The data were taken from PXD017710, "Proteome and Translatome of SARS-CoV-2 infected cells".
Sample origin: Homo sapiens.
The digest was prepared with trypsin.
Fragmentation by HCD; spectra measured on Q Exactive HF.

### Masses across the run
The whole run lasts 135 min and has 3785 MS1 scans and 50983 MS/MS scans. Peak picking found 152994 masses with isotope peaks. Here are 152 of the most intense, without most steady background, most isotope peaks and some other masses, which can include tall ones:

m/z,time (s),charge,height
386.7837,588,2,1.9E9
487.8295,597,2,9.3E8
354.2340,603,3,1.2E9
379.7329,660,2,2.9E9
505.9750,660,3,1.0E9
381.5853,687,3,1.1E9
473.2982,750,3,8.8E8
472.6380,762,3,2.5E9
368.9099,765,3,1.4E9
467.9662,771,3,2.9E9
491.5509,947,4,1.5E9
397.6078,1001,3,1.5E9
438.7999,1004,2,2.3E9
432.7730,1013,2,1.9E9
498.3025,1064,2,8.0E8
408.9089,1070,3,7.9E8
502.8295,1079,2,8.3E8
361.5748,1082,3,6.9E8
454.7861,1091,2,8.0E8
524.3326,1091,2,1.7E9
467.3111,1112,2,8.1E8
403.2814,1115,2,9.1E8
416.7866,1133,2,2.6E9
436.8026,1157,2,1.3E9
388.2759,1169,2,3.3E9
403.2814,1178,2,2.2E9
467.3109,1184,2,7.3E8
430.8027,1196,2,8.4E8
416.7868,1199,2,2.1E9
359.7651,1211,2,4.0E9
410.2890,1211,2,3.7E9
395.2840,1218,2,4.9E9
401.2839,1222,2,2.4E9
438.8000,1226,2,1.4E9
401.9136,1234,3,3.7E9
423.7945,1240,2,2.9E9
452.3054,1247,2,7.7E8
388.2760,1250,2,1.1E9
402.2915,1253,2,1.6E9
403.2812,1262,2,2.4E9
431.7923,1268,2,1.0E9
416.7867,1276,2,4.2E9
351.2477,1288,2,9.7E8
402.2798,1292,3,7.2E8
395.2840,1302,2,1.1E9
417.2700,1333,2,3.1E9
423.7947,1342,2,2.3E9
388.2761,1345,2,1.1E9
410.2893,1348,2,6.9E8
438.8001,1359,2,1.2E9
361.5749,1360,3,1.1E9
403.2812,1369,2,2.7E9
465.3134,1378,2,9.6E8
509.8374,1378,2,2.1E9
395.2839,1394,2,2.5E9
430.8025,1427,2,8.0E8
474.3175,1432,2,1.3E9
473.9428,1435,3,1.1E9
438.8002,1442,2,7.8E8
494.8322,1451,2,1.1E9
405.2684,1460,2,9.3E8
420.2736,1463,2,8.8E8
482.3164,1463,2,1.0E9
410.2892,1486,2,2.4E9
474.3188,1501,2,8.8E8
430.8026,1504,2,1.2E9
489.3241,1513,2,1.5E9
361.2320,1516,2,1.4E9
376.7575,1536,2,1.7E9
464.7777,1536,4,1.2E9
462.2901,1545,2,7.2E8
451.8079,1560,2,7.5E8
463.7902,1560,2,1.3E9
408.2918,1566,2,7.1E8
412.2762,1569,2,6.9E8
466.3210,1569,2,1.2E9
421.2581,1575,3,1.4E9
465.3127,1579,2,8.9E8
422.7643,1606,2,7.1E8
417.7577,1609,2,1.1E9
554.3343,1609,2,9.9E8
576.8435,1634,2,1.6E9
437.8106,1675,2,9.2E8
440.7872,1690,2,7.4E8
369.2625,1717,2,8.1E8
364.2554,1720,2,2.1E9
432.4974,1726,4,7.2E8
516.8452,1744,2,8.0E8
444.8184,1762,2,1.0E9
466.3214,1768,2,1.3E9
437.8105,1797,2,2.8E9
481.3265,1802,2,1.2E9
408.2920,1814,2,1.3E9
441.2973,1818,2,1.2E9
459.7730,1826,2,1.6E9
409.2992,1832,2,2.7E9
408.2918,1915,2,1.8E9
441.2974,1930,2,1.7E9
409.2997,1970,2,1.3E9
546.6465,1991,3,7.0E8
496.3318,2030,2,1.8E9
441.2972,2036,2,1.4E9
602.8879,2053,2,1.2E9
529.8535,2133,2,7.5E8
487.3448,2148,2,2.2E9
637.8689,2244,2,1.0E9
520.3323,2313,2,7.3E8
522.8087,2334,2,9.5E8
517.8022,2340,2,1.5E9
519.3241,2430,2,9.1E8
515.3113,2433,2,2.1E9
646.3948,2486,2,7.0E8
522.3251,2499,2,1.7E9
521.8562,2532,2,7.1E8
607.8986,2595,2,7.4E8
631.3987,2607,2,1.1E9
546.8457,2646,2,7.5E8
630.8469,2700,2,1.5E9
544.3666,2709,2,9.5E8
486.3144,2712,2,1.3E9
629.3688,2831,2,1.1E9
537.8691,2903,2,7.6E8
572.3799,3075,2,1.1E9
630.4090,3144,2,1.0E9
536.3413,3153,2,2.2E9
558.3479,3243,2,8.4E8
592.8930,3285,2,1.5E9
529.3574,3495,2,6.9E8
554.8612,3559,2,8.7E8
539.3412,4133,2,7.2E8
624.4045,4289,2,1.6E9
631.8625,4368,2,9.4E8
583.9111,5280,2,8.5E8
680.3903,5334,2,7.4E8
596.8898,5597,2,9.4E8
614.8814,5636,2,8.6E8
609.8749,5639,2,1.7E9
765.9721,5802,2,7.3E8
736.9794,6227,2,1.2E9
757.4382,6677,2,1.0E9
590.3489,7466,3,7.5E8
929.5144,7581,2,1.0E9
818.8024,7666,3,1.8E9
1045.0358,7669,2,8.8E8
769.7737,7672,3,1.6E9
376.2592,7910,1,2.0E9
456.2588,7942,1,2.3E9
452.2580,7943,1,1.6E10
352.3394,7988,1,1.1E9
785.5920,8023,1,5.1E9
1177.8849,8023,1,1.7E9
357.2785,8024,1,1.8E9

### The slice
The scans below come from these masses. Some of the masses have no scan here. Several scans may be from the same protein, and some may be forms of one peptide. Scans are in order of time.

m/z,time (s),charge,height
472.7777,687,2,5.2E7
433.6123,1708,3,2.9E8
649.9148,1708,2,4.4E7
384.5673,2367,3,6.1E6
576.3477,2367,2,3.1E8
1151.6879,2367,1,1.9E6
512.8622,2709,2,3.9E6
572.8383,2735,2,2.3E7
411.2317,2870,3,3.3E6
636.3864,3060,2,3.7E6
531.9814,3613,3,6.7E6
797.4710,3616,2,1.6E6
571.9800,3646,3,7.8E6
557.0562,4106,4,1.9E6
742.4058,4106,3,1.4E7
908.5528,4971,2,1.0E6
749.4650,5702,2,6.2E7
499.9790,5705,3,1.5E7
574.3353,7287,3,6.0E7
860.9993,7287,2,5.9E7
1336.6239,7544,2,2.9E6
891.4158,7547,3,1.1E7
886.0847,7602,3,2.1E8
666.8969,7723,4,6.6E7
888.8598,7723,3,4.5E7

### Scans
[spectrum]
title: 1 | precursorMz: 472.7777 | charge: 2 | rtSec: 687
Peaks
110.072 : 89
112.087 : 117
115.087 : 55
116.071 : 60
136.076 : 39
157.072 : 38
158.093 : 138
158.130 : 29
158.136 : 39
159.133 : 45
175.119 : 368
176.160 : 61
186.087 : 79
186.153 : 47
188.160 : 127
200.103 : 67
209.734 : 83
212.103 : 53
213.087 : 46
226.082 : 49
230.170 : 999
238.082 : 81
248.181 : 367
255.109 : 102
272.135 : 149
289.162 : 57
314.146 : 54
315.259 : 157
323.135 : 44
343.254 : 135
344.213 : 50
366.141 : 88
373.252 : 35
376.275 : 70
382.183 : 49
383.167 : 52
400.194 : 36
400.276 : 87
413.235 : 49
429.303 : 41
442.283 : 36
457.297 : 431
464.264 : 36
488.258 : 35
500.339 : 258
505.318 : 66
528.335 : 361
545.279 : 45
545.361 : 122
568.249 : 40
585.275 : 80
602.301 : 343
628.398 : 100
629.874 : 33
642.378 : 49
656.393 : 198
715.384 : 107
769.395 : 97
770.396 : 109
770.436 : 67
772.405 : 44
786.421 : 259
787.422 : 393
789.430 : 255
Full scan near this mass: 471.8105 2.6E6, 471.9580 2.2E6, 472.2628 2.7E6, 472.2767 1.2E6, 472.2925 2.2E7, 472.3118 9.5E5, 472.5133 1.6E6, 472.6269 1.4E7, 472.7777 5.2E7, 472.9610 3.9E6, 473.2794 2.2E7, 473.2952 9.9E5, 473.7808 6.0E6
Proposed sequence: [TMT6plex]-IGGAQNR (99%)
Fragment annotation: 230.170 cleaved tag, 457.297 b3+, 175.119 y1+, 528.335 b4+, 602.301 y6+, 500.339 a4+, 656.393 b5+, 315.259 a1+, 272.135 y2-NH3+, 158.093 y1-NH3+, 343.254 b1+, 112.087 imm R-NH3, 628.398 a5+, 400.276 b2+, 585.275 y6-NH3+, 186.087 int GGA, 770.436 b6+, 289.162 y2+, 314.146 int AQN, 545.279 y5+, 429.303 a3+, 464.264 prec-NH3++, 400.194 y3-NH3+, 488.258 y4+

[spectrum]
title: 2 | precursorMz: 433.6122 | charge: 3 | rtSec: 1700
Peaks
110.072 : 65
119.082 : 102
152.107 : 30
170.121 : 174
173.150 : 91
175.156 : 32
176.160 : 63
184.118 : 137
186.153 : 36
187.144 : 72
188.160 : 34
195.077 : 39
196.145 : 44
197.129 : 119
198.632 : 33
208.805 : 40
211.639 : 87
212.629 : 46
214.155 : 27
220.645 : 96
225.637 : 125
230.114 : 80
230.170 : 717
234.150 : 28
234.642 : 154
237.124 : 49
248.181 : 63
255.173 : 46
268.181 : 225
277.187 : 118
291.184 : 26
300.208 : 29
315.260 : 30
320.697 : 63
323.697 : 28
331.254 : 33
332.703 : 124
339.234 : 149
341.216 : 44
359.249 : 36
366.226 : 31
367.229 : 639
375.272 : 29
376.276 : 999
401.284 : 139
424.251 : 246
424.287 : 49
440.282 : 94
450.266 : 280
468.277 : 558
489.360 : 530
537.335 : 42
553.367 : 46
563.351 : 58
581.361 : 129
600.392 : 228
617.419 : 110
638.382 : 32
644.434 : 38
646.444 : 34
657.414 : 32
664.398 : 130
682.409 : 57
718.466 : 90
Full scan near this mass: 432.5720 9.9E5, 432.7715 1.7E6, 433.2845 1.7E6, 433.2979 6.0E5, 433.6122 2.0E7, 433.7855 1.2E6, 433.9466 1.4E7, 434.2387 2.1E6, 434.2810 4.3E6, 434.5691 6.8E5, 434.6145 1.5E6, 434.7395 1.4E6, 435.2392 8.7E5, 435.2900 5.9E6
Proposed sequence: [TMT6plex]-HTLTQIK[TMT6plex] (99%)
Fragment annotation: 376.276 y1+, 230.170 cleaved tag, 367.229 b1+, 468.277 b2+, 489.360 y2+, 450.266 b2-H2O+, 600.392 y3-NH3+, 234.642 b2++, 339.234 a1+, 184.118 b1++, 664.398 b4-H2O+, 581.361 b3+, 225.637 b2-H2O++, 332.703 b4-H2O++, 617.419 y3+, 440.282 a2+, 718.466 y4+, 230.114 int TQ, 110.072 imm H, 563.351 b3-H2O+, 682.409 b4+, 553.367 a3+, 359.249 y1-NH3+, 291.184 b3++

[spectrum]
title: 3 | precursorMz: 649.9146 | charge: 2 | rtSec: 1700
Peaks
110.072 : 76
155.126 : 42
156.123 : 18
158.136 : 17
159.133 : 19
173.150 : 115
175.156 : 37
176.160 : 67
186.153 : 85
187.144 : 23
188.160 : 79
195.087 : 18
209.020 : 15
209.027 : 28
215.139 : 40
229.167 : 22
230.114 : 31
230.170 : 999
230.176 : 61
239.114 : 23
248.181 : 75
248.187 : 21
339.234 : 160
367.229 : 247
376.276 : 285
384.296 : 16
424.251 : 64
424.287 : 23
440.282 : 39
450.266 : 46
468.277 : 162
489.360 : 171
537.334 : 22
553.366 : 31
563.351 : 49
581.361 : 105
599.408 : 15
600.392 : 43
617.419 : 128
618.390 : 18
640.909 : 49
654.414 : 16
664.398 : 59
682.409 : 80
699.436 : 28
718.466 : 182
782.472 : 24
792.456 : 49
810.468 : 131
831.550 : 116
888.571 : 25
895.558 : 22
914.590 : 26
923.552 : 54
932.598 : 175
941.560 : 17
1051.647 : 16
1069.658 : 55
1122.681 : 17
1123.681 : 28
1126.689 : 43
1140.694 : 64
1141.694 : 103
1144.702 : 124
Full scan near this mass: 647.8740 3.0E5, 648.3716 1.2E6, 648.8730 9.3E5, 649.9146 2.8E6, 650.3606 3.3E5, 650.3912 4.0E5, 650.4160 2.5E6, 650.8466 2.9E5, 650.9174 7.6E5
The same neutral mass as scan 2, at another charge and at about the same time. The peaks in common include scan 2's b1+, b2+, b3+, b4+, y1+, y2+, y3+ and y4+.
Proposed sequence: [TMT6plex]-HTLTQIK[TMT6plex] (99%)
Fragment annotation: 230.170 cleaved tag, 376.276 y1+, 367.229 b1+, 718.466 y4+, 932.598 y6+, 489.360 y2+, 468.277 b2+, 339.234 a1+, 810.468 b5+, 617.419 y3+, 831.550 y5+, 581.361 b3+, 682.409 b4+, 110.072 imm H, 664.398 b4-H2O+, 923.552 b6+, 640.909 prec-H2O++, 792.456 b5-H2O+, 563.351 b3-H2O+, 450.266 b2-H2O+, 600.392 y3-NH3+, 215.139 int TL, 440.282 a2+, 553.366 a3+, 230.114 int TQ, 914.590 y6-H2O+, 782.472 a5+, 187.144 int TL-CO, 895.558 a6+, 654.414 a4+, 599.408 y3-H2O+

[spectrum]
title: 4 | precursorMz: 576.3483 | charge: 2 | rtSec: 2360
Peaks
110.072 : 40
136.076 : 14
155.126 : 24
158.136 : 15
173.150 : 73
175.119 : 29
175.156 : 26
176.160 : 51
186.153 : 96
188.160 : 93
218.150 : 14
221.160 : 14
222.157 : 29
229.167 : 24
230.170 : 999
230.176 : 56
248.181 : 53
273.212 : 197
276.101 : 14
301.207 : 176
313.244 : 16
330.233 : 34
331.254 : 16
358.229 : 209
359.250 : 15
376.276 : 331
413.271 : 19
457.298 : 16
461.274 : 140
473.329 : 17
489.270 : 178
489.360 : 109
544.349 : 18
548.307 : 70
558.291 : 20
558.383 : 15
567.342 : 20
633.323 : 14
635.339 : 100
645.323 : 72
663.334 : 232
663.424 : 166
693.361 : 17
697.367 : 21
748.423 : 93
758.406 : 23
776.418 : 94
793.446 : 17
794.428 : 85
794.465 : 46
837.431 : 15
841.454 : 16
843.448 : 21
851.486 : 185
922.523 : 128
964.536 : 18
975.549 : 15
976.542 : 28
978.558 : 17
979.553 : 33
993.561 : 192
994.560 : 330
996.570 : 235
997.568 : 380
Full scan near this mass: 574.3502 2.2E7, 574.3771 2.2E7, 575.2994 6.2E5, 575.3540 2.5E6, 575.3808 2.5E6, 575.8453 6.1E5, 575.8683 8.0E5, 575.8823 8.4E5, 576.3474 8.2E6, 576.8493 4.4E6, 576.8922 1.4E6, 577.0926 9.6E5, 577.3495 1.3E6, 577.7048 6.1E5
Proposed sequence: [TMT6plex]-AGMSSLK[TMT6plex] (98%)
Fragment annotation: 230.170 cleaved tag, 376.276 y1+, 663.334 b5+, 358.229 b2+, 273.212 a1+, 851.486 y6+, 489.270 b3+, 301.207 b1+, 663.424 y4+, 461.274 a3+, 489.360 y2+, 635.339 a5+, 776.418 b6+, 748.423 a6+, 645.323 b5-H2O+, 794.465 y5+, 330.233 a2+, 758.406 b6-H2O+, 567.342 prec-H2O++, 558.291 b4-H2O+, 558.383 y3-H2O+, 359.250 y1-NH3+, 276.101 int GMS

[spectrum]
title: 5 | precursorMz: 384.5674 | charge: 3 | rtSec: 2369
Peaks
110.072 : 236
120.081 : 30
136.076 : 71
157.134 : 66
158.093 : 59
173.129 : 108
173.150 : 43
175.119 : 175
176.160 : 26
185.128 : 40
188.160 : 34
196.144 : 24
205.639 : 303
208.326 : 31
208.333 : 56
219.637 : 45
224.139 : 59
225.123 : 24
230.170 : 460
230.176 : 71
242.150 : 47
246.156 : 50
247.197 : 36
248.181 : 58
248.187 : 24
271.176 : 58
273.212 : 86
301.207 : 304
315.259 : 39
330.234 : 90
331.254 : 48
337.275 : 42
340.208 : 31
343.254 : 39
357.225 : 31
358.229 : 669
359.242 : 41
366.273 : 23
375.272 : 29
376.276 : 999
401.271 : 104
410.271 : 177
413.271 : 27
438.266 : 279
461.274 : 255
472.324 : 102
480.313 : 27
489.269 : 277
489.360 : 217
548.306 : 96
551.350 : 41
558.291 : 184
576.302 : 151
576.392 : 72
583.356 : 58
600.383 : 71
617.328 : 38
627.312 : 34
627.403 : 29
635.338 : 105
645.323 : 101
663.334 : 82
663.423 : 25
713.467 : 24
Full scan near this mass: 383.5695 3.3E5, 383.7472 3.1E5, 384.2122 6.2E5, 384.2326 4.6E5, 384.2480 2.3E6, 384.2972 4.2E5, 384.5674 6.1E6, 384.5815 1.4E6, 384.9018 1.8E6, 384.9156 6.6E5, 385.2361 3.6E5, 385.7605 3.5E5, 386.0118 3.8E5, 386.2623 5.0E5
The same neutral mass as scan 4, in a different charge state and at about the same time. The peaks in common include scan 4's b1+, b2+, b3+, b5+, y1+, y2+ and y4+.
Proposed sequence: [TMT6plex]-AGMSSLK[TMT6plex] (99%)
Fragment annotation: 376.276 y1+, 358.229 b2+, 230.170 cleaved tag, 301.207 b1+, 489.269 b3+, 461.274 a3+, 489.360 y2+, 558.291 b4-H2O+, 576.302 b4+, 635.338 a5+, 645.323 b5-H2O+, 548.306 a4+, 330.234 a2+, 273.212 a1+, 663.334 b5+, 576.392 y3+, 663.423 y4+
Probable co-eluting peptide: [TMT6plex]-AHLGALLAR (3+), giving 175.119 y1+, 246.156 y2+, 359.242 y3+, 438.266 b2+, 472.324 y4+, 551.350 b3+, 600.383 y6+, 713.467 y7+

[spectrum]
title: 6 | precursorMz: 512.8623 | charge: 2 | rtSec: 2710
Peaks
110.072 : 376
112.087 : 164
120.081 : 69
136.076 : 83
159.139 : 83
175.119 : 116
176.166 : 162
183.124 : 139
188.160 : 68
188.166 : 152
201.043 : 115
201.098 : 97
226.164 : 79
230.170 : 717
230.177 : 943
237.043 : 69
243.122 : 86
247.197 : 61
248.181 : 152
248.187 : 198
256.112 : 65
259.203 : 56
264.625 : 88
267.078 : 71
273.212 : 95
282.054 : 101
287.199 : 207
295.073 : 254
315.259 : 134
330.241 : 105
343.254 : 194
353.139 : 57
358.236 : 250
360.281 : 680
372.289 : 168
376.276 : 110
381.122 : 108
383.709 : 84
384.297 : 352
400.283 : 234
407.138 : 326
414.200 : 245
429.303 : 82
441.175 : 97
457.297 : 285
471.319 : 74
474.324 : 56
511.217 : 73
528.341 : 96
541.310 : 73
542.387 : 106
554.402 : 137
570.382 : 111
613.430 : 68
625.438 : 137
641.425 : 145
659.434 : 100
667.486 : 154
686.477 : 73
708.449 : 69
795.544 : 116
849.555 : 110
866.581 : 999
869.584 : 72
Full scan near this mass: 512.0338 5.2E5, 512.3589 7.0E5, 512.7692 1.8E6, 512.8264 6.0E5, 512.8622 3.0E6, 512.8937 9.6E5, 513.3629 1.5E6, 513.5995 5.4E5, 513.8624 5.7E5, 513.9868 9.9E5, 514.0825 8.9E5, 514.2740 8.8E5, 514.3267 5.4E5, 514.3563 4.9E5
Proposed sequence: unassigned

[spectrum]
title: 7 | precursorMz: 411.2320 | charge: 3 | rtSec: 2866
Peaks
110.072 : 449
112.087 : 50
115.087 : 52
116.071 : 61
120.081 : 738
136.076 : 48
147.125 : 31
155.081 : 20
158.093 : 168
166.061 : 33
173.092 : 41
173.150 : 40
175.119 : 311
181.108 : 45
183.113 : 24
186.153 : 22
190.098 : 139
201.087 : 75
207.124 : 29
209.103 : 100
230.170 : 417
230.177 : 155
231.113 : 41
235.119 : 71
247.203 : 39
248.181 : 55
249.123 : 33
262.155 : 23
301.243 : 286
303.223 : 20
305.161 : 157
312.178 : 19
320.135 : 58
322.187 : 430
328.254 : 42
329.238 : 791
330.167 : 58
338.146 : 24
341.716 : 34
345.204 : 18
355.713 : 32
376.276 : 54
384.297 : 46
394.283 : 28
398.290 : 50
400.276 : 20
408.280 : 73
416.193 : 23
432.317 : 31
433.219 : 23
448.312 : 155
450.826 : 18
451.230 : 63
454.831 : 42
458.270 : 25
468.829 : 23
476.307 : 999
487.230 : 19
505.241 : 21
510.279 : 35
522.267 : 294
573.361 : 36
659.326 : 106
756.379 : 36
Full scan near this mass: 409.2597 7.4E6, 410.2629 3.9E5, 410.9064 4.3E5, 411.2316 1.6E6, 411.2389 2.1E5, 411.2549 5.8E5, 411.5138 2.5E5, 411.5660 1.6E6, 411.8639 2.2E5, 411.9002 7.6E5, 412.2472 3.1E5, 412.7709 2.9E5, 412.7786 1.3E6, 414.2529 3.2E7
Proposed sequence: [TMT6plex]-VFPHAEFR (99%)
Fragment annotation: 476.307 b2+, 329.238 b1+, 120.081 imm F, 110.072 imm H, 322.187 y2+, 230.170 cleaved tag, 175.119 y1+, 522.267 y4+, 301.243 a1+, 158.093 y1-NH3+, 305.161 y2-NH3+, 448.312 a2+, 659.326 y5+, 209.103 int HA, 201.087 int AE, 235.119 int PH, 451.230 y3+, 320.135 int HAE-H2O, 330.167 y5++, 112.087 imm R-NH3, 181.108 int HA-CO, 173.092 int AE-CO, 756.379 y6+, 573.361 b3+, 355.713 b4++, 207.124 int PH-CO, 338.146 int HAE, 433.219 y3-H2O+, 505.241 y4-NH3+

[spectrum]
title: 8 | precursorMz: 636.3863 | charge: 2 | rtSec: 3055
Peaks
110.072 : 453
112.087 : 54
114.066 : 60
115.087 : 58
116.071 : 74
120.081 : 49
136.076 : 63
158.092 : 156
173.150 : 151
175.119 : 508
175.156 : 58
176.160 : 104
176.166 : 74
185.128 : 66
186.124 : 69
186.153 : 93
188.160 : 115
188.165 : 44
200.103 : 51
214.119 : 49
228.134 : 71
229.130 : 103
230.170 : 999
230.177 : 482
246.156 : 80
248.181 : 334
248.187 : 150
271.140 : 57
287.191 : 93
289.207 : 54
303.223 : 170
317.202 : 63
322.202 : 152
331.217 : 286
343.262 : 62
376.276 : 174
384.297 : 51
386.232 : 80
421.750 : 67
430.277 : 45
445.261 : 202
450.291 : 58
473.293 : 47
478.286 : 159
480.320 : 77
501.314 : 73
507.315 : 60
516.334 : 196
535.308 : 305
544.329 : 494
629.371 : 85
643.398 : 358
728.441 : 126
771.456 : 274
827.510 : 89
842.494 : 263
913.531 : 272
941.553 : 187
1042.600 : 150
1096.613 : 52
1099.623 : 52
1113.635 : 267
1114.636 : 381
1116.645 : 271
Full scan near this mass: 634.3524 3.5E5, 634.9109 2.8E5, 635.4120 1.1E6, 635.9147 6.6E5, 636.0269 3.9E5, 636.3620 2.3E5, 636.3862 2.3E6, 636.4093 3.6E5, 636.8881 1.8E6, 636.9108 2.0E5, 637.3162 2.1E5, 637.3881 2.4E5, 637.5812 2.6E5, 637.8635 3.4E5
Proposed sequence: [TMT6plex]-TNVVQAAIAR (99%)
Fragment annotation: 230.170 cleaved tag, 175.119 y1+, 544.329 b3+, 643.398 b4+, 331.217 b1+, 771.456 b5+, 913.531 b7+, 842.494 b6+, 445.261 b2+, 516.334 a3+, 941.553 y9+, 303.223 a1+, 158.092 y1-NH3+, 728.441 y7+, 229.130 y2-NH3+, 827.510 y8+, 629.371 y6+, 246.156 y2+, 501.314 y5+, 271.140 int QAA, 112.087 imm R-NH3, 430.277 y4+

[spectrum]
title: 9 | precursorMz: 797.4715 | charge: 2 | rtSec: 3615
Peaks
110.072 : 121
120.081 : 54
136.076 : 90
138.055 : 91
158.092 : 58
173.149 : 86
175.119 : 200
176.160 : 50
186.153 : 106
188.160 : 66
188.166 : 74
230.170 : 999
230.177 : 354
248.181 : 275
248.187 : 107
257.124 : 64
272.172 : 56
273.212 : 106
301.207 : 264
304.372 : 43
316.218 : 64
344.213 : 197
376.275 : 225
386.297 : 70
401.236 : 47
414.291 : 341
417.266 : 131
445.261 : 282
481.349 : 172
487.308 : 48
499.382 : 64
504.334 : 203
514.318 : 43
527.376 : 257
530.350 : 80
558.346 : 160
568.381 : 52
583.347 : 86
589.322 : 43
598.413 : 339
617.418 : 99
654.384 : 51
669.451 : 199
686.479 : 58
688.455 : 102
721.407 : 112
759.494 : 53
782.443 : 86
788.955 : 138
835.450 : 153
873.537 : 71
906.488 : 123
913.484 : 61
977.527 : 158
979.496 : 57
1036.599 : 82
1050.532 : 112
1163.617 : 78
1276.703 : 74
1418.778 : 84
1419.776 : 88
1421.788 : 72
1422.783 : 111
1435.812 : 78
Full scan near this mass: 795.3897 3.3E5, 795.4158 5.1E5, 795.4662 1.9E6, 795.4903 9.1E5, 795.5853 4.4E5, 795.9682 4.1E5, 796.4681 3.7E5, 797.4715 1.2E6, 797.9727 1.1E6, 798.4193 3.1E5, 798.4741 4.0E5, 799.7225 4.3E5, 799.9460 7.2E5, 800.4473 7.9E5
Proposed sequence: [TMT6plex]-NTIYNAAIQK[TMT6plex] (99%)
Fragment annotation: 230.170 cleaved tag, 445.261 b2+, 376.275 y1+, 504.334 y2+, 344.213 b1+, 558.346 b3+, 977.527 b7+, 835.450 b5+, 788.955 prec-NH3++, 417.266 a2+, 906.488 b6+, 721.407 b4+, 688.455 y4+, 617.418 y3+, 136.076 imm Y, 1036.599 y7+, 530.350 a3+, 873.537 y6+, 257.124 int NAA, 316.218 a1+, 759.494 y5+, 487.308 y2-NH3+

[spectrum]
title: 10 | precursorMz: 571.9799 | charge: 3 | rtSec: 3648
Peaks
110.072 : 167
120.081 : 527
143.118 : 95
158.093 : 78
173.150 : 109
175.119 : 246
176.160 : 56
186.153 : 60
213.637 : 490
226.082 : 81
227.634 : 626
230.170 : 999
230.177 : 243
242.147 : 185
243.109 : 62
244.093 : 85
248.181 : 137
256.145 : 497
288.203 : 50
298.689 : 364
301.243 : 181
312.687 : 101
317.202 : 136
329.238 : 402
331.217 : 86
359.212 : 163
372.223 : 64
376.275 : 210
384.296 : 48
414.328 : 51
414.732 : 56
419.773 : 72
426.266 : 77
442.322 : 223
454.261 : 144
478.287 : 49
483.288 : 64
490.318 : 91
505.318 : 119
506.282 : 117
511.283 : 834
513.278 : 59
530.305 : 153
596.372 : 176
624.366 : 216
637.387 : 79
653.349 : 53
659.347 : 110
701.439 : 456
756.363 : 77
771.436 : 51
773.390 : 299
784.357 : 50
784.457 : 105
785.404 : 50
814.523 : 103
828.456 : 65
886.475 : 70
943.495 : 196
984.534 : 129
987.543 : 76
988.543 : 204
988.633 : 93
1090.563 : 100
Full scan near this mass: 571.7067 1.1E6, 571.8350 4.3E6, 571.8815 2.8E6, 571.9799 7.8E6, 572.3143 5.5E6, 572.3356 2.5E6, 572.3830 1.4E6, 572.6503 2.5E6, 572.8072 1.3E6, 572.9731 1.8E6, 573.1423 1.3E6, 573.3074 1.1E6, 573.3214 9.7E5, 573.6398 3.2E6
Proposed sequence: [TMT6plex]-SHGLFGLNENQLR (99%)
Fragment annotation: 230.170 cleaved tag, 511.283 b3+, 227.634 b2++, 120.081 imm F, 256.145 b3++, 773.390 y6+, 175.119 y1+, 624.366 b4+, 943.495 y8+, 242.147 int QL, 596.372 a4+, 110.072 imm H, 530.305 y4+, 454.261 b2+, 317.202 b1+, 659.347 y5+, 312.687 b4++, 1090.563 y9+, 244.093 int NE, 226.082 int NE-H2O, 158.093 y1-NH3+, 756.363 y6-NH3+, 426.266 a2+, 886.475 y7+, 828.456 b6+, 483.288 a3+, 243.109 int NQ, 513.278 y4-NH3+, 414.732 b6++, 771.436 b5+, 288.203 y2+

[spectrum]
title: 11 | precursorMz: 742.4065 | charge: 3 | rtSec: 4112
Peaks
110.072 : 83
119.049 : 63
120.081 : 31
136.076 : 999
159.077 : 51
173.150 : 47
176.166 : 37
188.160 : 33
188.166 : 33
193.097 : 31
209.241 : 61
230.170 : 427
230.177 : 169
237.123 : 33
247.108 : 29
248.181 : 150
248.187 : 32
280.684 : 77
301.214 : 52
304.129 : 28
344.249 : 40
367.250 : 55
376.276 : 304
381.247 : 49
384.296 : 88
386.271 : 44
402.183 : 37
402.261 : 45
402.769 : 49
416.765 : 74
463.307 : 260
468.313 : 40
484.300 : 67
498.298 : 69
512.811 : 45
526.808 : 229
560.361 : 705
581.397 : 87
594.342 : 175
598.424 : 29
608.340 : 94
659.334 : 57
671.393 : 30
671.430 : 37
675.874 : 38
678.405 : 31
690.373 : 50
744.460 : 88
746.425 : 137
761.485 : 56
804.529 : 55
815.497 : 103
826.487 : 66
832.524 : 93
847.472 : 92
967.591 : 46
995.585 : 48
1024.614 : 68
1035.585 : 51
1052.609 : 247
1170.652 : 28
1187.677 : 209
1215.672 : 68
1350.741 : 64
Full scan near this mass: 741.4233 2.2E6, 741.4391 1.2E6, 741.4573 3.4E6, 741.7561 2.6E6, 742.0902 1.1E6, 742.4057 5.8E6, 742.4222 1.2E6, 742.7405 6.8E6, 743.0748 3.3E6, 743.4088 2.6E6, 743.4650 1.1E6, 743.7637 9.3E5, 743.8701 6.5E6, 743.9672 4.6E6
Proposed sequence: [TMT6plex]-RVLYAYGYYTGEPSK[TMT6plex] (99%)
Fragment annotation: 136.076 imm Y, 560.361 y3+, 230.170 cleaved tag, 376.276 y1+, 463.307 y2+, 1052.609 b7+, 526.808 b7++, 1187.677 a8+, 746.425 y5+, 815.497 b5-NH3+, 608.340 b8++, 832.524 b5+, 847.472 y6+, 744.460 b4-NH3+, 581.397 b3-NH3+, 280.684 y3++, 416.765 b5++, 498.298 b6++, 1024.614 a7+, 1215.672 b8+, 761.485 b4+, 804.529 a5+, 1035.585 b7-NH3+, 159.077 int TG, 381.247 b4++, 995.585 b6+, 967.591 a6+, 386.271 b1+, 468.313 b2-NH3+, 671.393 y4-H2O+, 598.424 b3+

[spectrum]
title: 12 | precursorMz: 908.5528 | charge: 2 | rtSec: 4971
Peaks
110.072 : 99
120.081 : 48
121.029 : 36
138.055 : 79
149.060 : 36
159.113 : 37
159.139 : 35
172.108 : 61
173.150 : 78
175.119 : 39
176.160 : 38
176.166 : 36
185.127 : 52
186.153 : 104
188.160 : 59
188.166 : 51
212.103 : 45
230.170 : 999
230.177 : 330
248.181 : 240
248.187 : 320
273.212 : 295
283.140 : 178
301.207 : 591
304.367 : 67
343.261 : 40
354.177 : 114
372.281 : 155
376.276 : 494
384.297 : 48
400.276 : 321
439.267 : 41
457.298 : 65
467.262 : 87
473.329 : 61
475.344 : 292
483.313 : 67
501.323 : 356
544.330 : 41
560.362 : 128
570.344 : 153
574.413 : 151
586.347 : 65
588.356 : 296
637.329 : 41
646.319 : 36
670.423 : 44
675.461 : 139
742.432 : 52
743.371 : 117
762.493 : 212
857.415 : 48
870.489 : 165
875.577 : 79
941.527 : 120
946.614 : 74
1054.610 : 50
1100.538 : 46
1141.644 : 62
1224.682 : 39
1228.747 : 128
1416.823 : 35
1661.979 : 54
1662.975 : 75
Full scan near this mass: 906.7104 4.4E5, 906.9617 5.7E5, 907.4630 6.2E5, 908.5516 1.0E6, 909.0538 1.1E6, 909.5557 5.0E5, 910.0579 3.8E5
Proposed sequence: [TMT6plex]-AVTSPGQALSTVVK[TMT6plex] (99%)
Fragment annotation: 230.170 cleaved tag, 301.207 b1+, 376.276 y1+, 501.323 b3+, 400.276 b2+, 588.356 b4+, 273.212 a1+, 475.344 y2+, 762.493 y5+, 283.140 int PGQ, 870.489 b7+, 372.281 a2+, 570.344 b4-H2O+, 574.413 y3+, 675.461 y4+, 560.362 a4+, 1228.747 y10+, 941.527 b8+, 354.177 int PGQA, 467.262 int PGQAL, 875.577 y6+, 946.614 y7+, 483.313 b3-H2O+, 1141.644 b10+, 473.329 a3+, 742.432 b6+, 185.127 int AL, 1054.610 b9+, 1224.682 b11-H2O+, 1416.823 y12+

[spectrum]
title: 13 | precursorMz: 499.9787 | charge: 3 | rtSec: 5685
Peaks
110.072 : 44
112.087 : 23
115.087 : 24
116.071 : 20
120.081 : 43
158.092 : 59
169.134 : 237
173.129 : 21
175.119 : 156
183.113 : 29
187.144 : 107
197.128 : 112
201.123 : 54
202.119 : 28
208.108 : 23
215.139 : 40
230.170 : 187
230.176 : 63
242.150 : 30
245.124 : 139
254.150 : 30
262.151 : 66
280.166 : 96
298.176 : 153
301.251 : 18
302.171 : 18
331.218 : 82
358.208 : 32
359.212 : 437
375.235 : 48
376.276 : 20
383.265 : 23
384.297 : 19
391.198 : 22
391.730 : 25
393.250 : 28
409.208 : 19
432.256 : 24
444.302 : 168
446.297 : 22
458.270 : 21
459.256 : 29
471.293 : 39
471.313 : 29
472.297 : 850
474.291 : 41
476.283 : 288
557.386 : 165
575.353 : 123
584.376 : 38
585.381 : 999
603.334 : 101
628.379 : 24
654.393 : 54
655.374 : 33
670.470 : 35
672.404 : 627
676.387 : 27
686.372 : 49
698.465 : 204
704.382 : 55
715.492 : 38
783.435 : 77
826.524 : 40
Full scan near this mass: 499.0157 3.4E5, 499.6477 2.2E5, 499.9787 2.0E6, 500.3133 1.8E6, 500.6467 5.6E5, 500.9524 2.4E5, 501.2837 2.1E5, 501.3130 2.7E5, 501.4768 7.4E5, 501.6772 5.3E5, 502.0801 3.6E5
Proposed sequence: [TMT6plex]-ELLLQPVTISR (99%)
Fragment annotation: 585.381 b3+, 472.297 b2+, 672.404 y6+, 359.212 b1+, 476.283 y4+, 169.134 int PV-CO, 698.465 b4+, 230.170 cleaved tag, 444.302 a2+, 557.386 a3+, 175.119 y1+, 298.176 int PVT, 245.124 y2-NH3+, 575.353 y5+, 197.128 int PV, 187.144 int TI-CO, 280.166 int PVT-H2O, 331.218 a1+, 783.435 y7-NH3+, 262.151 y2+, 158.092 y1-NH3+, 201.123 int VT, 654.393 y6-H2O+, 375.235 y3+, 215.139 int TI, 826.524 b5+, 670.470 a4+, 655.374 y6-NH3+, 358.208 y3-NH3+, 242.150 int LQ, 183.113 int VT-H2O, 459.256 y4-NH3+, 391.730 y7-H2O++, 112.087 imm R-NH3, 458.270 y4-H2O+, 173.129 int VT-CO, 302.171 int TIS

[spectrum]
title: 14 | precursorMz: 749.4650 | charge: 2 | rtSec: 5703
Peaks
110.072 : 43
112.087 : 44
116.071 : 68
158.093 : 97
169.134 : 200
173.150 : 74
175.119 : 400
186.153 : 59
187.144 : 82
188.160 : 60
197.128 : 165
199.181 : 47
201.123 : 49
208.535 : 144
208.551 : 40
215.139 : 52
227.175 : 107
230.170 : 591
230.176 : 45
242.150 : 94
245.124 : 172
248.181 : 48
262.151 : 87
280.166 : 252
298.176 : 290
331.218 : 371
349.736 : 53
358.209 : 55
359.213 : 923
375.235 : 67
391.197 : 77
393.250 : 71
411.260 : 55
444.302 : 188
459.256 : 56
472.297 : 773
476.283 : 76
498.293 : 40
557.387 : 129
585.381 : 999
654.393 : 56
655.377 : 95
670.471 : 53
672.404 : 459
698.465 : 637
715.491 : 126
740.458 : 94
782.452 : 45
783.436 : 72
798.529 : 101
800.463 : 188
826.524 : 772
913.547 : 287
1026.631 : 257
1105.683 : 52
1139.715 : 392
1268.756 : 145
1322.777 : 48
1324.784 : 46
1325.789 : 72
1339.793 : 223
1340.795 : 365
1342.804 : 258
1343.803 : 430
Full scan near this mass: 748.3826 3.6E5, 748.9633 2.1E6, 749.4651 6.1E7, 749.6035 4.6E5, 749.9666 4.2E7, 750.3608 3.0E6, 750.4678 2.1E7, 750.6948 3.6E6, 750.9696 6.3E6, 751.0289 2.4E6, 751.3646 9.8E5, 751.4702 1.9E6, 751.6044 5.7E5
Same neutral mass as scan 13, at another charge and at about the same time. Recurring here: that scan's b3+, b4+, b5+, y1+, y2+, y3+, y4+ and y6+.
Proposed sequence: [TMT6plex]-ELLLQPVTISR (99%)
Fragment annotation: 585.381 b3+, 359.213 b1+, 472.297 b2+, 826.524 b5+, 698.465 b4+, 230.170 cleaved tag, 672.404 y6+, 175.119 y1+, 1139.715 y10+, 331.218 a1+, 298.176 int PVT, 913.547 y8+, 1026.631 y9+, 280.166 int PVT-H2O, 169.134 int PV-CO, 800.463 y7+, 444.302 a2+, 245.124 y2-NH3+, 197.128 int PV, 557.387 a3+, 227.175 int LL, 798.529 a5+, 158.093 y1-NH3+, 655.377 y6-NH3+, 242.150 int LQ, 740.458 prec-H2O++, 262.151 y2+, 187.144 int TI-CO, 476.283 y4+, 783.436 y7-NH3+, 375.235 y3+, 654.393 y6-H2O+, 459.256 y4-NH3+, 358.209 y3-NH3+, 411.260 int PVTI, 670.471 a4+, 215.139 int TI, 1105.683 b8-H2O+, 201.123 int VT, 199.181 int LL-CO, 782.452 y7-H2O+, 112.087 imm R-NH3, 498.293 int PVTIS

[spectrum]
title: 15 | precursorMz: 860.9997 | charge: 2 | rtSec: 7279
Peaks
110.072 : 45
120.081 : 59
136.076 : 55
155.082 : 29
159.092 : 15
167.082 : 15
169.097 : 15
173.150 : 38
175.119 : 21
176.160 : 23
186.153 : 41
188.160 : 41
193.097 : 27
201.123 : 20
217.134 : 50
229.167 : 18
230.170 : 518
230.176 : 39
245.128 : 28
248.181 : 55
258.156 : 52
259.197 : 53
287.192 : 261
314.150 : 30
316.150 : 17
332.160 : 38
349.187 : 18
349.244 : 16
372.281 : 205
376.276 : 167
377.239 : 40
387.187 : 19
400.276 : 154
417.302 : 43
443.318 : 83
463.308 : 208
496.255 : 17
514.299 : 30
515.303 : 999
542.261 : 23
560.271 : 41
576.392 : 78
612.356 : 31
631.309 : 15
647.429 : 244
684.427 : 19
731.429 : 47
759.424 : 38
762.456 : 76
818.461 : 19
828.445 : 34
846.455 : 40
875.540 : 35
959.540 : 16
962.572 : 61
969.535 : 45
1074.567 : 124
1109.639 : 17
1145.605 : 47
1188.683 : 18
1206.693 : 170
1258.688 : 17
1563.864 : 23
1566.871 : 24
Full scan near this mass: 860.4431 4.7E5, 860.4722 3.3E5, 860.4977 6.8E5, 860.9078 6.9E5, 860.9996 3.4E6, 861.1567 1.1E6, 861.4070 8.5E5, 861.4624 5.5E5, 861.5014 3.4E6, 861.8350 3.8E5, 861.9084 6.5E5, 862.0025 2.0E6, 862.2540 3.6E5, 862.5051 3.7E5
Proposed sequence: [TMT6plex]-GIDPFSLDALSK[TMT6plex] (99%)
Fragment annotation: 515.303 b3+, 230.170 cleaved tag, 287.192 b1+, 647.429 y4+, 463.308 y2+, 372.281 a2+, 1206.693 y9+, 376.276 y1+, 400.276 b2+, 1074.567 b8+, 576.392 y3+, 762.456 y5+, 962.572 y7+, 120.081 imm F, 259.197 a1+, 217.134 int PF-CO, 731.429 a5+, 1145.605 b9+, 560.271 int PFSLD, 846.455 b6+, 759.424 b5+, 332.160 int PFS, 875.540 y6+, 828.445 b6-H2O+, 612.356 b4+, 314.150 int PFS-H2O, 245.128 int PF, 201.123 int SL, 818.461 a6+, 387.187 int SLDA, 1188.683 y9-H2O+, 1109.639 y8+, 316.150 int SLD, 1258.688 b10+, 959.540 b7+, 631.309 int PFSLDA

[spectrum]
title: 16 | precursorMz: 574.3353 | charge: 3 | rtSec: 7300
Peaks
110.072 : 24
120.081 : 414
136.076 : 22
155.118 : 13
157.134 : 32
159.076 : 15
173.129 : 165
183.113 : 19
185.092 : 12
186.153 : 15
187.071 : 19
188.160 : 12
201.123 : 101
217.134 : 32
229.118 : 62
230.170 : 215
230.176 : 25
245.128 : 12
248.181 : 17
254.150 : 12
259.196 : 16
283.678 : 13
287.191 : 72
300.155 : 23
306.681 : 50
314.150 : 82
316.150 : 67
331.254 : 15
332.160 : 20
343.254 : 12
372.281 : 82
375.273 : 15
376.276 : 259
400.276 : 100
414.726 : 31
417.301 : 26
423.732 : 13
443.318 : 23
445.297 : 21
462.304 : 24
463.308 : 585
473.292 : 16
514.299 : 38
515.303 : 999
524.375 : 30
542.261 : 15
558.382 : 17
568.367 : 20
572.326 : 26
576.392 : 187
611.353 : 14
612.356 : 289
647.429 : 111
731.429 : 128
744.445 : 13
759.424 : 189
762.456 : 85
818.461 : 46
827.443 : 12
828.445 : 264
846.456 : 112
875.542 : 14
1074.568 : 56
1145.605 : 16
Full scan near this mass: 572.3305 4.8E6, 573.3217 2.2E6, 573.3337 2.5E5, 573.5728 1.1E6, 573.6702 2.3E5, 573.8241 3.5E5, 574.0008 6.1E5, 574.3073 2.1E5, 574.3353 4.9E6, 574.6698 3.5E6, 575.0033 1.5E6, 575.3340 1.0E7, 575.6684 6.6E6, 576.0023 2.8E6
Same neutral mass as scan 15, at another charge and at about the same time. Recurring here: that scan's b8+, b9+, y1+, y2+, y3+, y4+, y5+ and y6+.
Proposed sequence: [TMT6plex]-GIDPFSLDALSK[TMT6plex] (99%)
Fragment annotation: 515.303 b3+, 463.308 y2+, 120.081 imm F, 612.356 b4+, 828.445 b6-H2O+, 376.276 y1+, 230.170 cleaved tag, 759.424 b5+, 576.392 y3+, 173.129 int SL-CO, 731.429 a5+, 846.456 b6+, 647.429 y4+, 201.123 int SL, 400.276 b2+, 762.456 y5+, 372.281 a2+, 314.150 int PFS-H2O, 287.191 b1+, 316.150 int SLD, 229.118 int ID, 1074.568 b8+, 818.461 a6+, 217.134 int PF-CO, 300.155 int LDA, 445.297 y2-H2O+, 332.160 int PFS, 183.113 int SL-H2O, 187.071 int DA, 558.382 y3-H2O+, 259.196 a1+, 1145.605 b9+, 159.076 int DA-CO, 875.542 y6+, 744.445 y5-H2O+, 245.128 int PF

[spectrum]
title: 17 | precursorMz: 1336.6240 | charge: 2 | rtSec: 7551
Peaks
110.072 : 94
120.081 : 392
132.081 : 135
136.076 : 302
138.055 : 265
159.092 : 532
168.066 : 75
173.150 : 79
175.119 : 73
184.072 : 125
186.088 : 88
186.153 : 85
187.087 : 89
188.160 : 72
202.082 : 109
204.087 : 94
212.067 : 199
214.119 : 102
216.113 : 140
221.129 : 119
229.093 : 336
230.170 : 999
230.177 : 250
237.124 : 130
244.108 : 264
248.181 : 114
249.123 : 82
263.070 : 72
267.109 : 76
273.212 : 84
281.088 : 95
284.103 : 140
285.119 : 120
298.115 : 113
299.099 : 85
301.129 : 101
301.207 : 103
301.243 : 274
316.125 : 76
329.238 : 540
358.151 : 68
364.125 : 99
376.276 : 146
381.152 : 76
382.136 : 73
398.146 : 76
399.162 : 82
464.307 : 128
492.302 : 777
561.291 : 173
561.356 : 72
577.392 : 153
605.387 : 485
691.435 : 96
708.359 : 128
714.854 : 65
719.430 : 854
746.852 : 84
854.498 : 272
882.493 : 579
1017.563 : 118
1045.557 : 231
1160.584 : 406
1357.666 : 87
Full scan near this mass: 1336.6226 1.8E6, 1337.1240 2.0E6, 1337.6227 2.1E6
Proposed sequence: [TMT6plex]-VYINYYDM[Oxidation]NAANVGWNNSTFA (90%)
Fragment annotation: 230.170 cleaved tag, 719.430 b4+, 492.302 b2+, 882.493 b5+, 329.238 b1+, 159.092 imm W, 605.387 b3+, 1160.584 b7+, 120.081 imm F, 229.093 int NN, 136.076 imm Y, 301.243 a1+, 854.498 a5+, 244.108 int GW, 1045.557 b6+, 577.392 a3+, 216.113 int GW-CO, 237.124 y2+, 464.307 a2+, 184.072 int NS-H2O, 221.129 int TF-CO, 1017.563 a6+, 298.115 int NNS-H2O, 202.082 int NS, 214.119 int NV, 301.129 int WN, 691.435 a4+, 186.088 int NA, 1357.666 b9-CH4SO+, 249.123 int TF, 316.125 int NNS, 263.070 int DM[Oxidation], 358.151 int GWN

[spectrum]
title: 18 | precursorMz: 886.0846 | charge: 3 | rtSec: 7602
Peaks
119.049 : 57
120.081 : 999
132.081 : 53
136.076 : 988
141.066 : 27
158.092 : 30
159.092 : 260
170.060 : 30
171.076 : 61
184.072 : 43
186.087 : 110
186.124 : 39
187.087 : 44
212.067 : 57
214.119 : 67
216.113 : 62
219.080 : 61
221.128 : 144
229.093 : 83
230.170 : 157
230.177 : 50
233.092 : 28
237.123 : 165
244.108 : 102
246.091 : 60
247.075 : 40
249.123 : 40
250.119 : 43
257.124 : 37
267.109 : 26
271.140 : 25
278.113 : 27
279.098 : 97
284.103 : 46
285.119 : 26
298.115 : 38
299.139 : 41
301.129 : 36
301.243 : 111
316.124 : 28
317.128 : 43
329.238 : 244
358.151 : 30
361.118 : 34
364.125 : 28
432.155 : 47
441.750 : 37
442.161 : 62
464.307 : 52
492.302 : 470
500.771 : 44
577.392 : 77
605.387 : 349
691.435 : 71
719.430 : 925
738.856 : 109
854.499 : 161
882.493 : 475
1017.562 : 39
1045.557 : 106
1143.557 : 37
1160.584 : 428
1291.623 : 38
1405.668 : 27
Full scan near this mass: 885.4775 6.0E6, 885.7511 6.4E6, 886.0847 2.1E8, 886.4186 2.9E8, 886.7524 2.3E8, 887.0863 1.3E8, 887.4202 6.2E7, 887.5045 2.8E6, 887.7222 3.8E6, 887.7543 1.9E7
Relative to scan 17, the neutral mass is about 16.00 Da lighter. The peaks in common include scan 17's b1+, b2+, b3+, b4+, b5+, b6+, b7+ and y2+.
Proposed sequence: [TMT6plex]-VYINYYDMNAANVGWNNSTFA (99%)
Fragment annotation: 120.081 imm F, 136.076 imm Y, 719.430 b4+, 882.493 b5+, 492.302 b2+, 1160.584 b7+, 605.387 b3+, 159.092 imm W, 329.238 b1+, 237.123 y2+, 854.499 a5+, 230.170 cleaved tag, 221.128 int TF-CO, 301.243 a1+, 186.087 int NA, 1045.557 b6+, 244.108 int GW, 279.098 int YD, 229.093 int NN, 577.392 a3+, 691.435 a4+, 214.119 int NV, 216.113 int GW-CO, 442.161 int YYD, 219.080 int DM-CO, 246.091 int MN, 464.307 a2+, 432.155 int DMNA, 250.119 int NY-CO, 317.128 int MNA, 247.075 int DM, 249.123 int TF, 1017.562 a6+, 186.124 int NV-CO, 1291.623 b8+, 298.115 int NNS-H2O, 1143.557 b7-NH3+, 257.124 int NAA, 301.129 int WN, 361.118 int DMN, 158.092 int NA-CO, 358.151 int GWN, 316.124 int NNS, 278.113 int NY, 1405.668 b9+, 271.140 int NVG

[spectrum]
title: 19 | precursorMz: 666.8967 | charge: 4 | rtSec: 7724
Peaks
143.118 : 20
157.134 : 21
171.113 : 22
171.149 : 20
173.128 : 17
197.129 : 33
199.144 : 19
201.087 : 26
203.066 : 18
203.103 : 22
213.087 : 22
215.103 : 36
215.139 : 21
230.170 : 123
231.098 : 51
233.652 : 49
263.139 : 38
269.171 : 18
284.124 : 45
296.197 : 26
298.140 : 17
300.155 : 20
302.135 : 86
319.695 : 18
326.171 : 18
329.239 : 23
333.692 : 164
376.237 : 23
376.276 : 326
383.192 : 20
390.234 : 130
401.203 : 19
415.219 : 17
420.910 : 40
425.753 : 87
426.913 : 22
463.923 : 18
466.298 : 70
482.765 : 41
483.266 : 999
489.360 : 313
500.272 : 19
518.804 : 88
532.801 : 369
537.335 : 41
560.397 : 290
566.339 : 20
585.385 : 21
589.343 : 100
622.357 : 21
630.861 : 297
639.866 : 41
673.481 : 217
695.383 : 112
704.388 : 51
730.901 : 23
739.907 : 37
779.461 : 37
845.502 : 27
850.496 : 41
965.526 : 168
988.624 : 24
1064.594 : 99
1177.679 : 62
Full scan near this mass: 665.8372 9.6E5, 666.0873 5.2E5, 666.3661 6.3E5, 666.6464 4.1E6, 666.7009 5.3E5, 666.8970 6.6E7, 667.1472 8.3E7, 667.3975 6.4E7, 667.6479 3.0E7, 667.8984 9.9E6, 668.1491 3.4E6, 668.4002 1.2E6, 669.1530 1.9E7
Proposed sequence: [TMT6plex]-VHAELADVLTEAVVDSILAIK[TMT6plex] (99%)
Fragment annotation: 483.266 b7++, 532.801 b8++, 376.276 y1+, 489.360 y2+, 630.861 b10-H2O++, 560.397 y3+, 673.481 y4+, 965.526 b7+, 333.692 b4++, 390.234 b5++, 230.170 cleaved tag, 695.383 b11-H2O++, 589.343 b9++, 1064.594 b8+, 425.753 b6++, 302.135 int TEA, 466.298 b2+, 1177.679 b9+, 231.098 int TE, 704.388 b11++, 233.652 b2++, 284.124 int TEA-H2O, 850.496 b6+, 537.335 b3+, 639.866 b10++, 739.907 b12++, 779.461 b5+, 215.103 int DV, 197.129 int LT-H2O, 201.087 int AE, 988.624 y7+, 329.239 b1+, 730.901 b12-H2O++, 213.087 int TE-H2O, 171.113 int AV, 203.103 int TE-CO, 215.139 int LT, 300.155 int LAD, 171.149 int VV-CO, 143.118 int AV-CO, 401.203 int TEAV, 199.144 int VV, 203.066 int DS, 269.171 b3++, 415.219 int LTEA

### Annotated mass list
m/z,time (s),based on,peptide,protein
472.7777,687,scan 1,[TMT6plex]-IGGAQNR,MIF
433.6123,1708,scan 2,[TMT6plex]-HTLTQIK[TMT6plex],CCT6A
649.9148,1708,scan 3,[TMT6plex]-HTLTQIK[TMT6plex],CCT6A
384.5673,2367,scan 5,[TMT6plex]-AGMSSLK[TMT6plex],CCT6A (or a close relative)
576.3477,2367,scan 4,[TMT6plex]-AGMSSLK[TMT6plex],CCT6A (or a close relative)
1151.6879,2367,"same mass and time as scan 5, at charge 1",[TMT6plex]-AGMSSLK[TMT6plex],CCT6A (or a close relative)
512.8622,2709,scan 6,unknown,-
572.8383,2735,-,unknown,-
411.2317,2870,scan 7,[TMT6plex]-VFPHAEFR,ATAD2
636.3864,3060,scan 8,[TMT6plex]-TNVVQAAIAR,INPP5F
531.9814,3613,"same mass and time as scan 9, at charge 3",[TMT6plex]-NTIYNAAIQK[TMT6plex],PRMT9
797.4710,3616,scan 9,[TMT6plex]-NTIYNAAIQK[TMT6plex],PRMT9
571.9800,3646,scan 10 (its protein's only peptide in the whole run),[TMT6plex]-SHGLFGLNENQLR,ZC3HAV1L (rests on one peptide)
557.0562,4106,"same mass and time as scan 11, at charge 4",[TMT6plex]-RVLYAYGYYTGEPSK[TMT6plex],MGST3
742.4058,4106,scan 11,[TMT6plex]-RVLYAYGYYTGEPSK[TMT6plex],MGST3
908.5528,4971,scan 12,[TMT6plex]-AVTSPGQALSTVVK[TMT6plex],ATAD2
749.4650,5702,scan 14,[TMT6plex]-ELLLQPVTISR,ARPC4
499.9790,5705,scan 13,[TMT6plex]-ELLLQPVTISR,ARPC4
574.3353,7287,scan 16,[TMT6plex]-GIDPFSLDALSK[TMT6plex],CCT6A
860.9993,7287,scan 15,[TMT6plex]-GIDPFSLDALSK[TMT6plex],CCT6A
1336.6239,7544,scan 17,[TMT6plex]-VYINYYDM[Oxidation]NAANVGWNNSTFA,MIF
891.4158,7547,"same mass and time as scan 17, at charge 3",[TMT6plex]-VYINYYDM[Oxidation]NAANVGWNNSTFA,MIF
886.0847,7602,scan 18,[TMT6plex]-VYINYYDMNAANVGWNNSTFA,MIF
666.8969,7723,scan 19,[TMT6plex]-VHAELADVLTEAVVDSILAIK[TMT6plex],CCT6A
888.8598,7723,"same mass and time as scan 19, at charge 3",[TMT6plex]-VHAELADVLTEAVVDSILAIK[TMT6plex],CCT6A

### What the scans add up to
- Scans 1, 17 and 18: 2 peptides of Macrophage migration inhibitory factor (MIF, P14174). These scans cover residues 68-74 and 95-115 of its 115 residues.
- Scans 2, 3, 4, 5, 15, 16 and 19: 4 peptides of T-complex protein 1 subunit zeta (CCT6A, P40227). These scans cover residues 160-180, 296-307, 382-388 and 524-530 of its 531 residues. 1 of the peptides could also come from a close relative.
- Scans 7 and 12: 2 peptides of ATPase family AAA domain-containing protein 2 (ATAD2, Q6PL18). These scans cover residues 693-706 and 723-730 of its 1390 residues.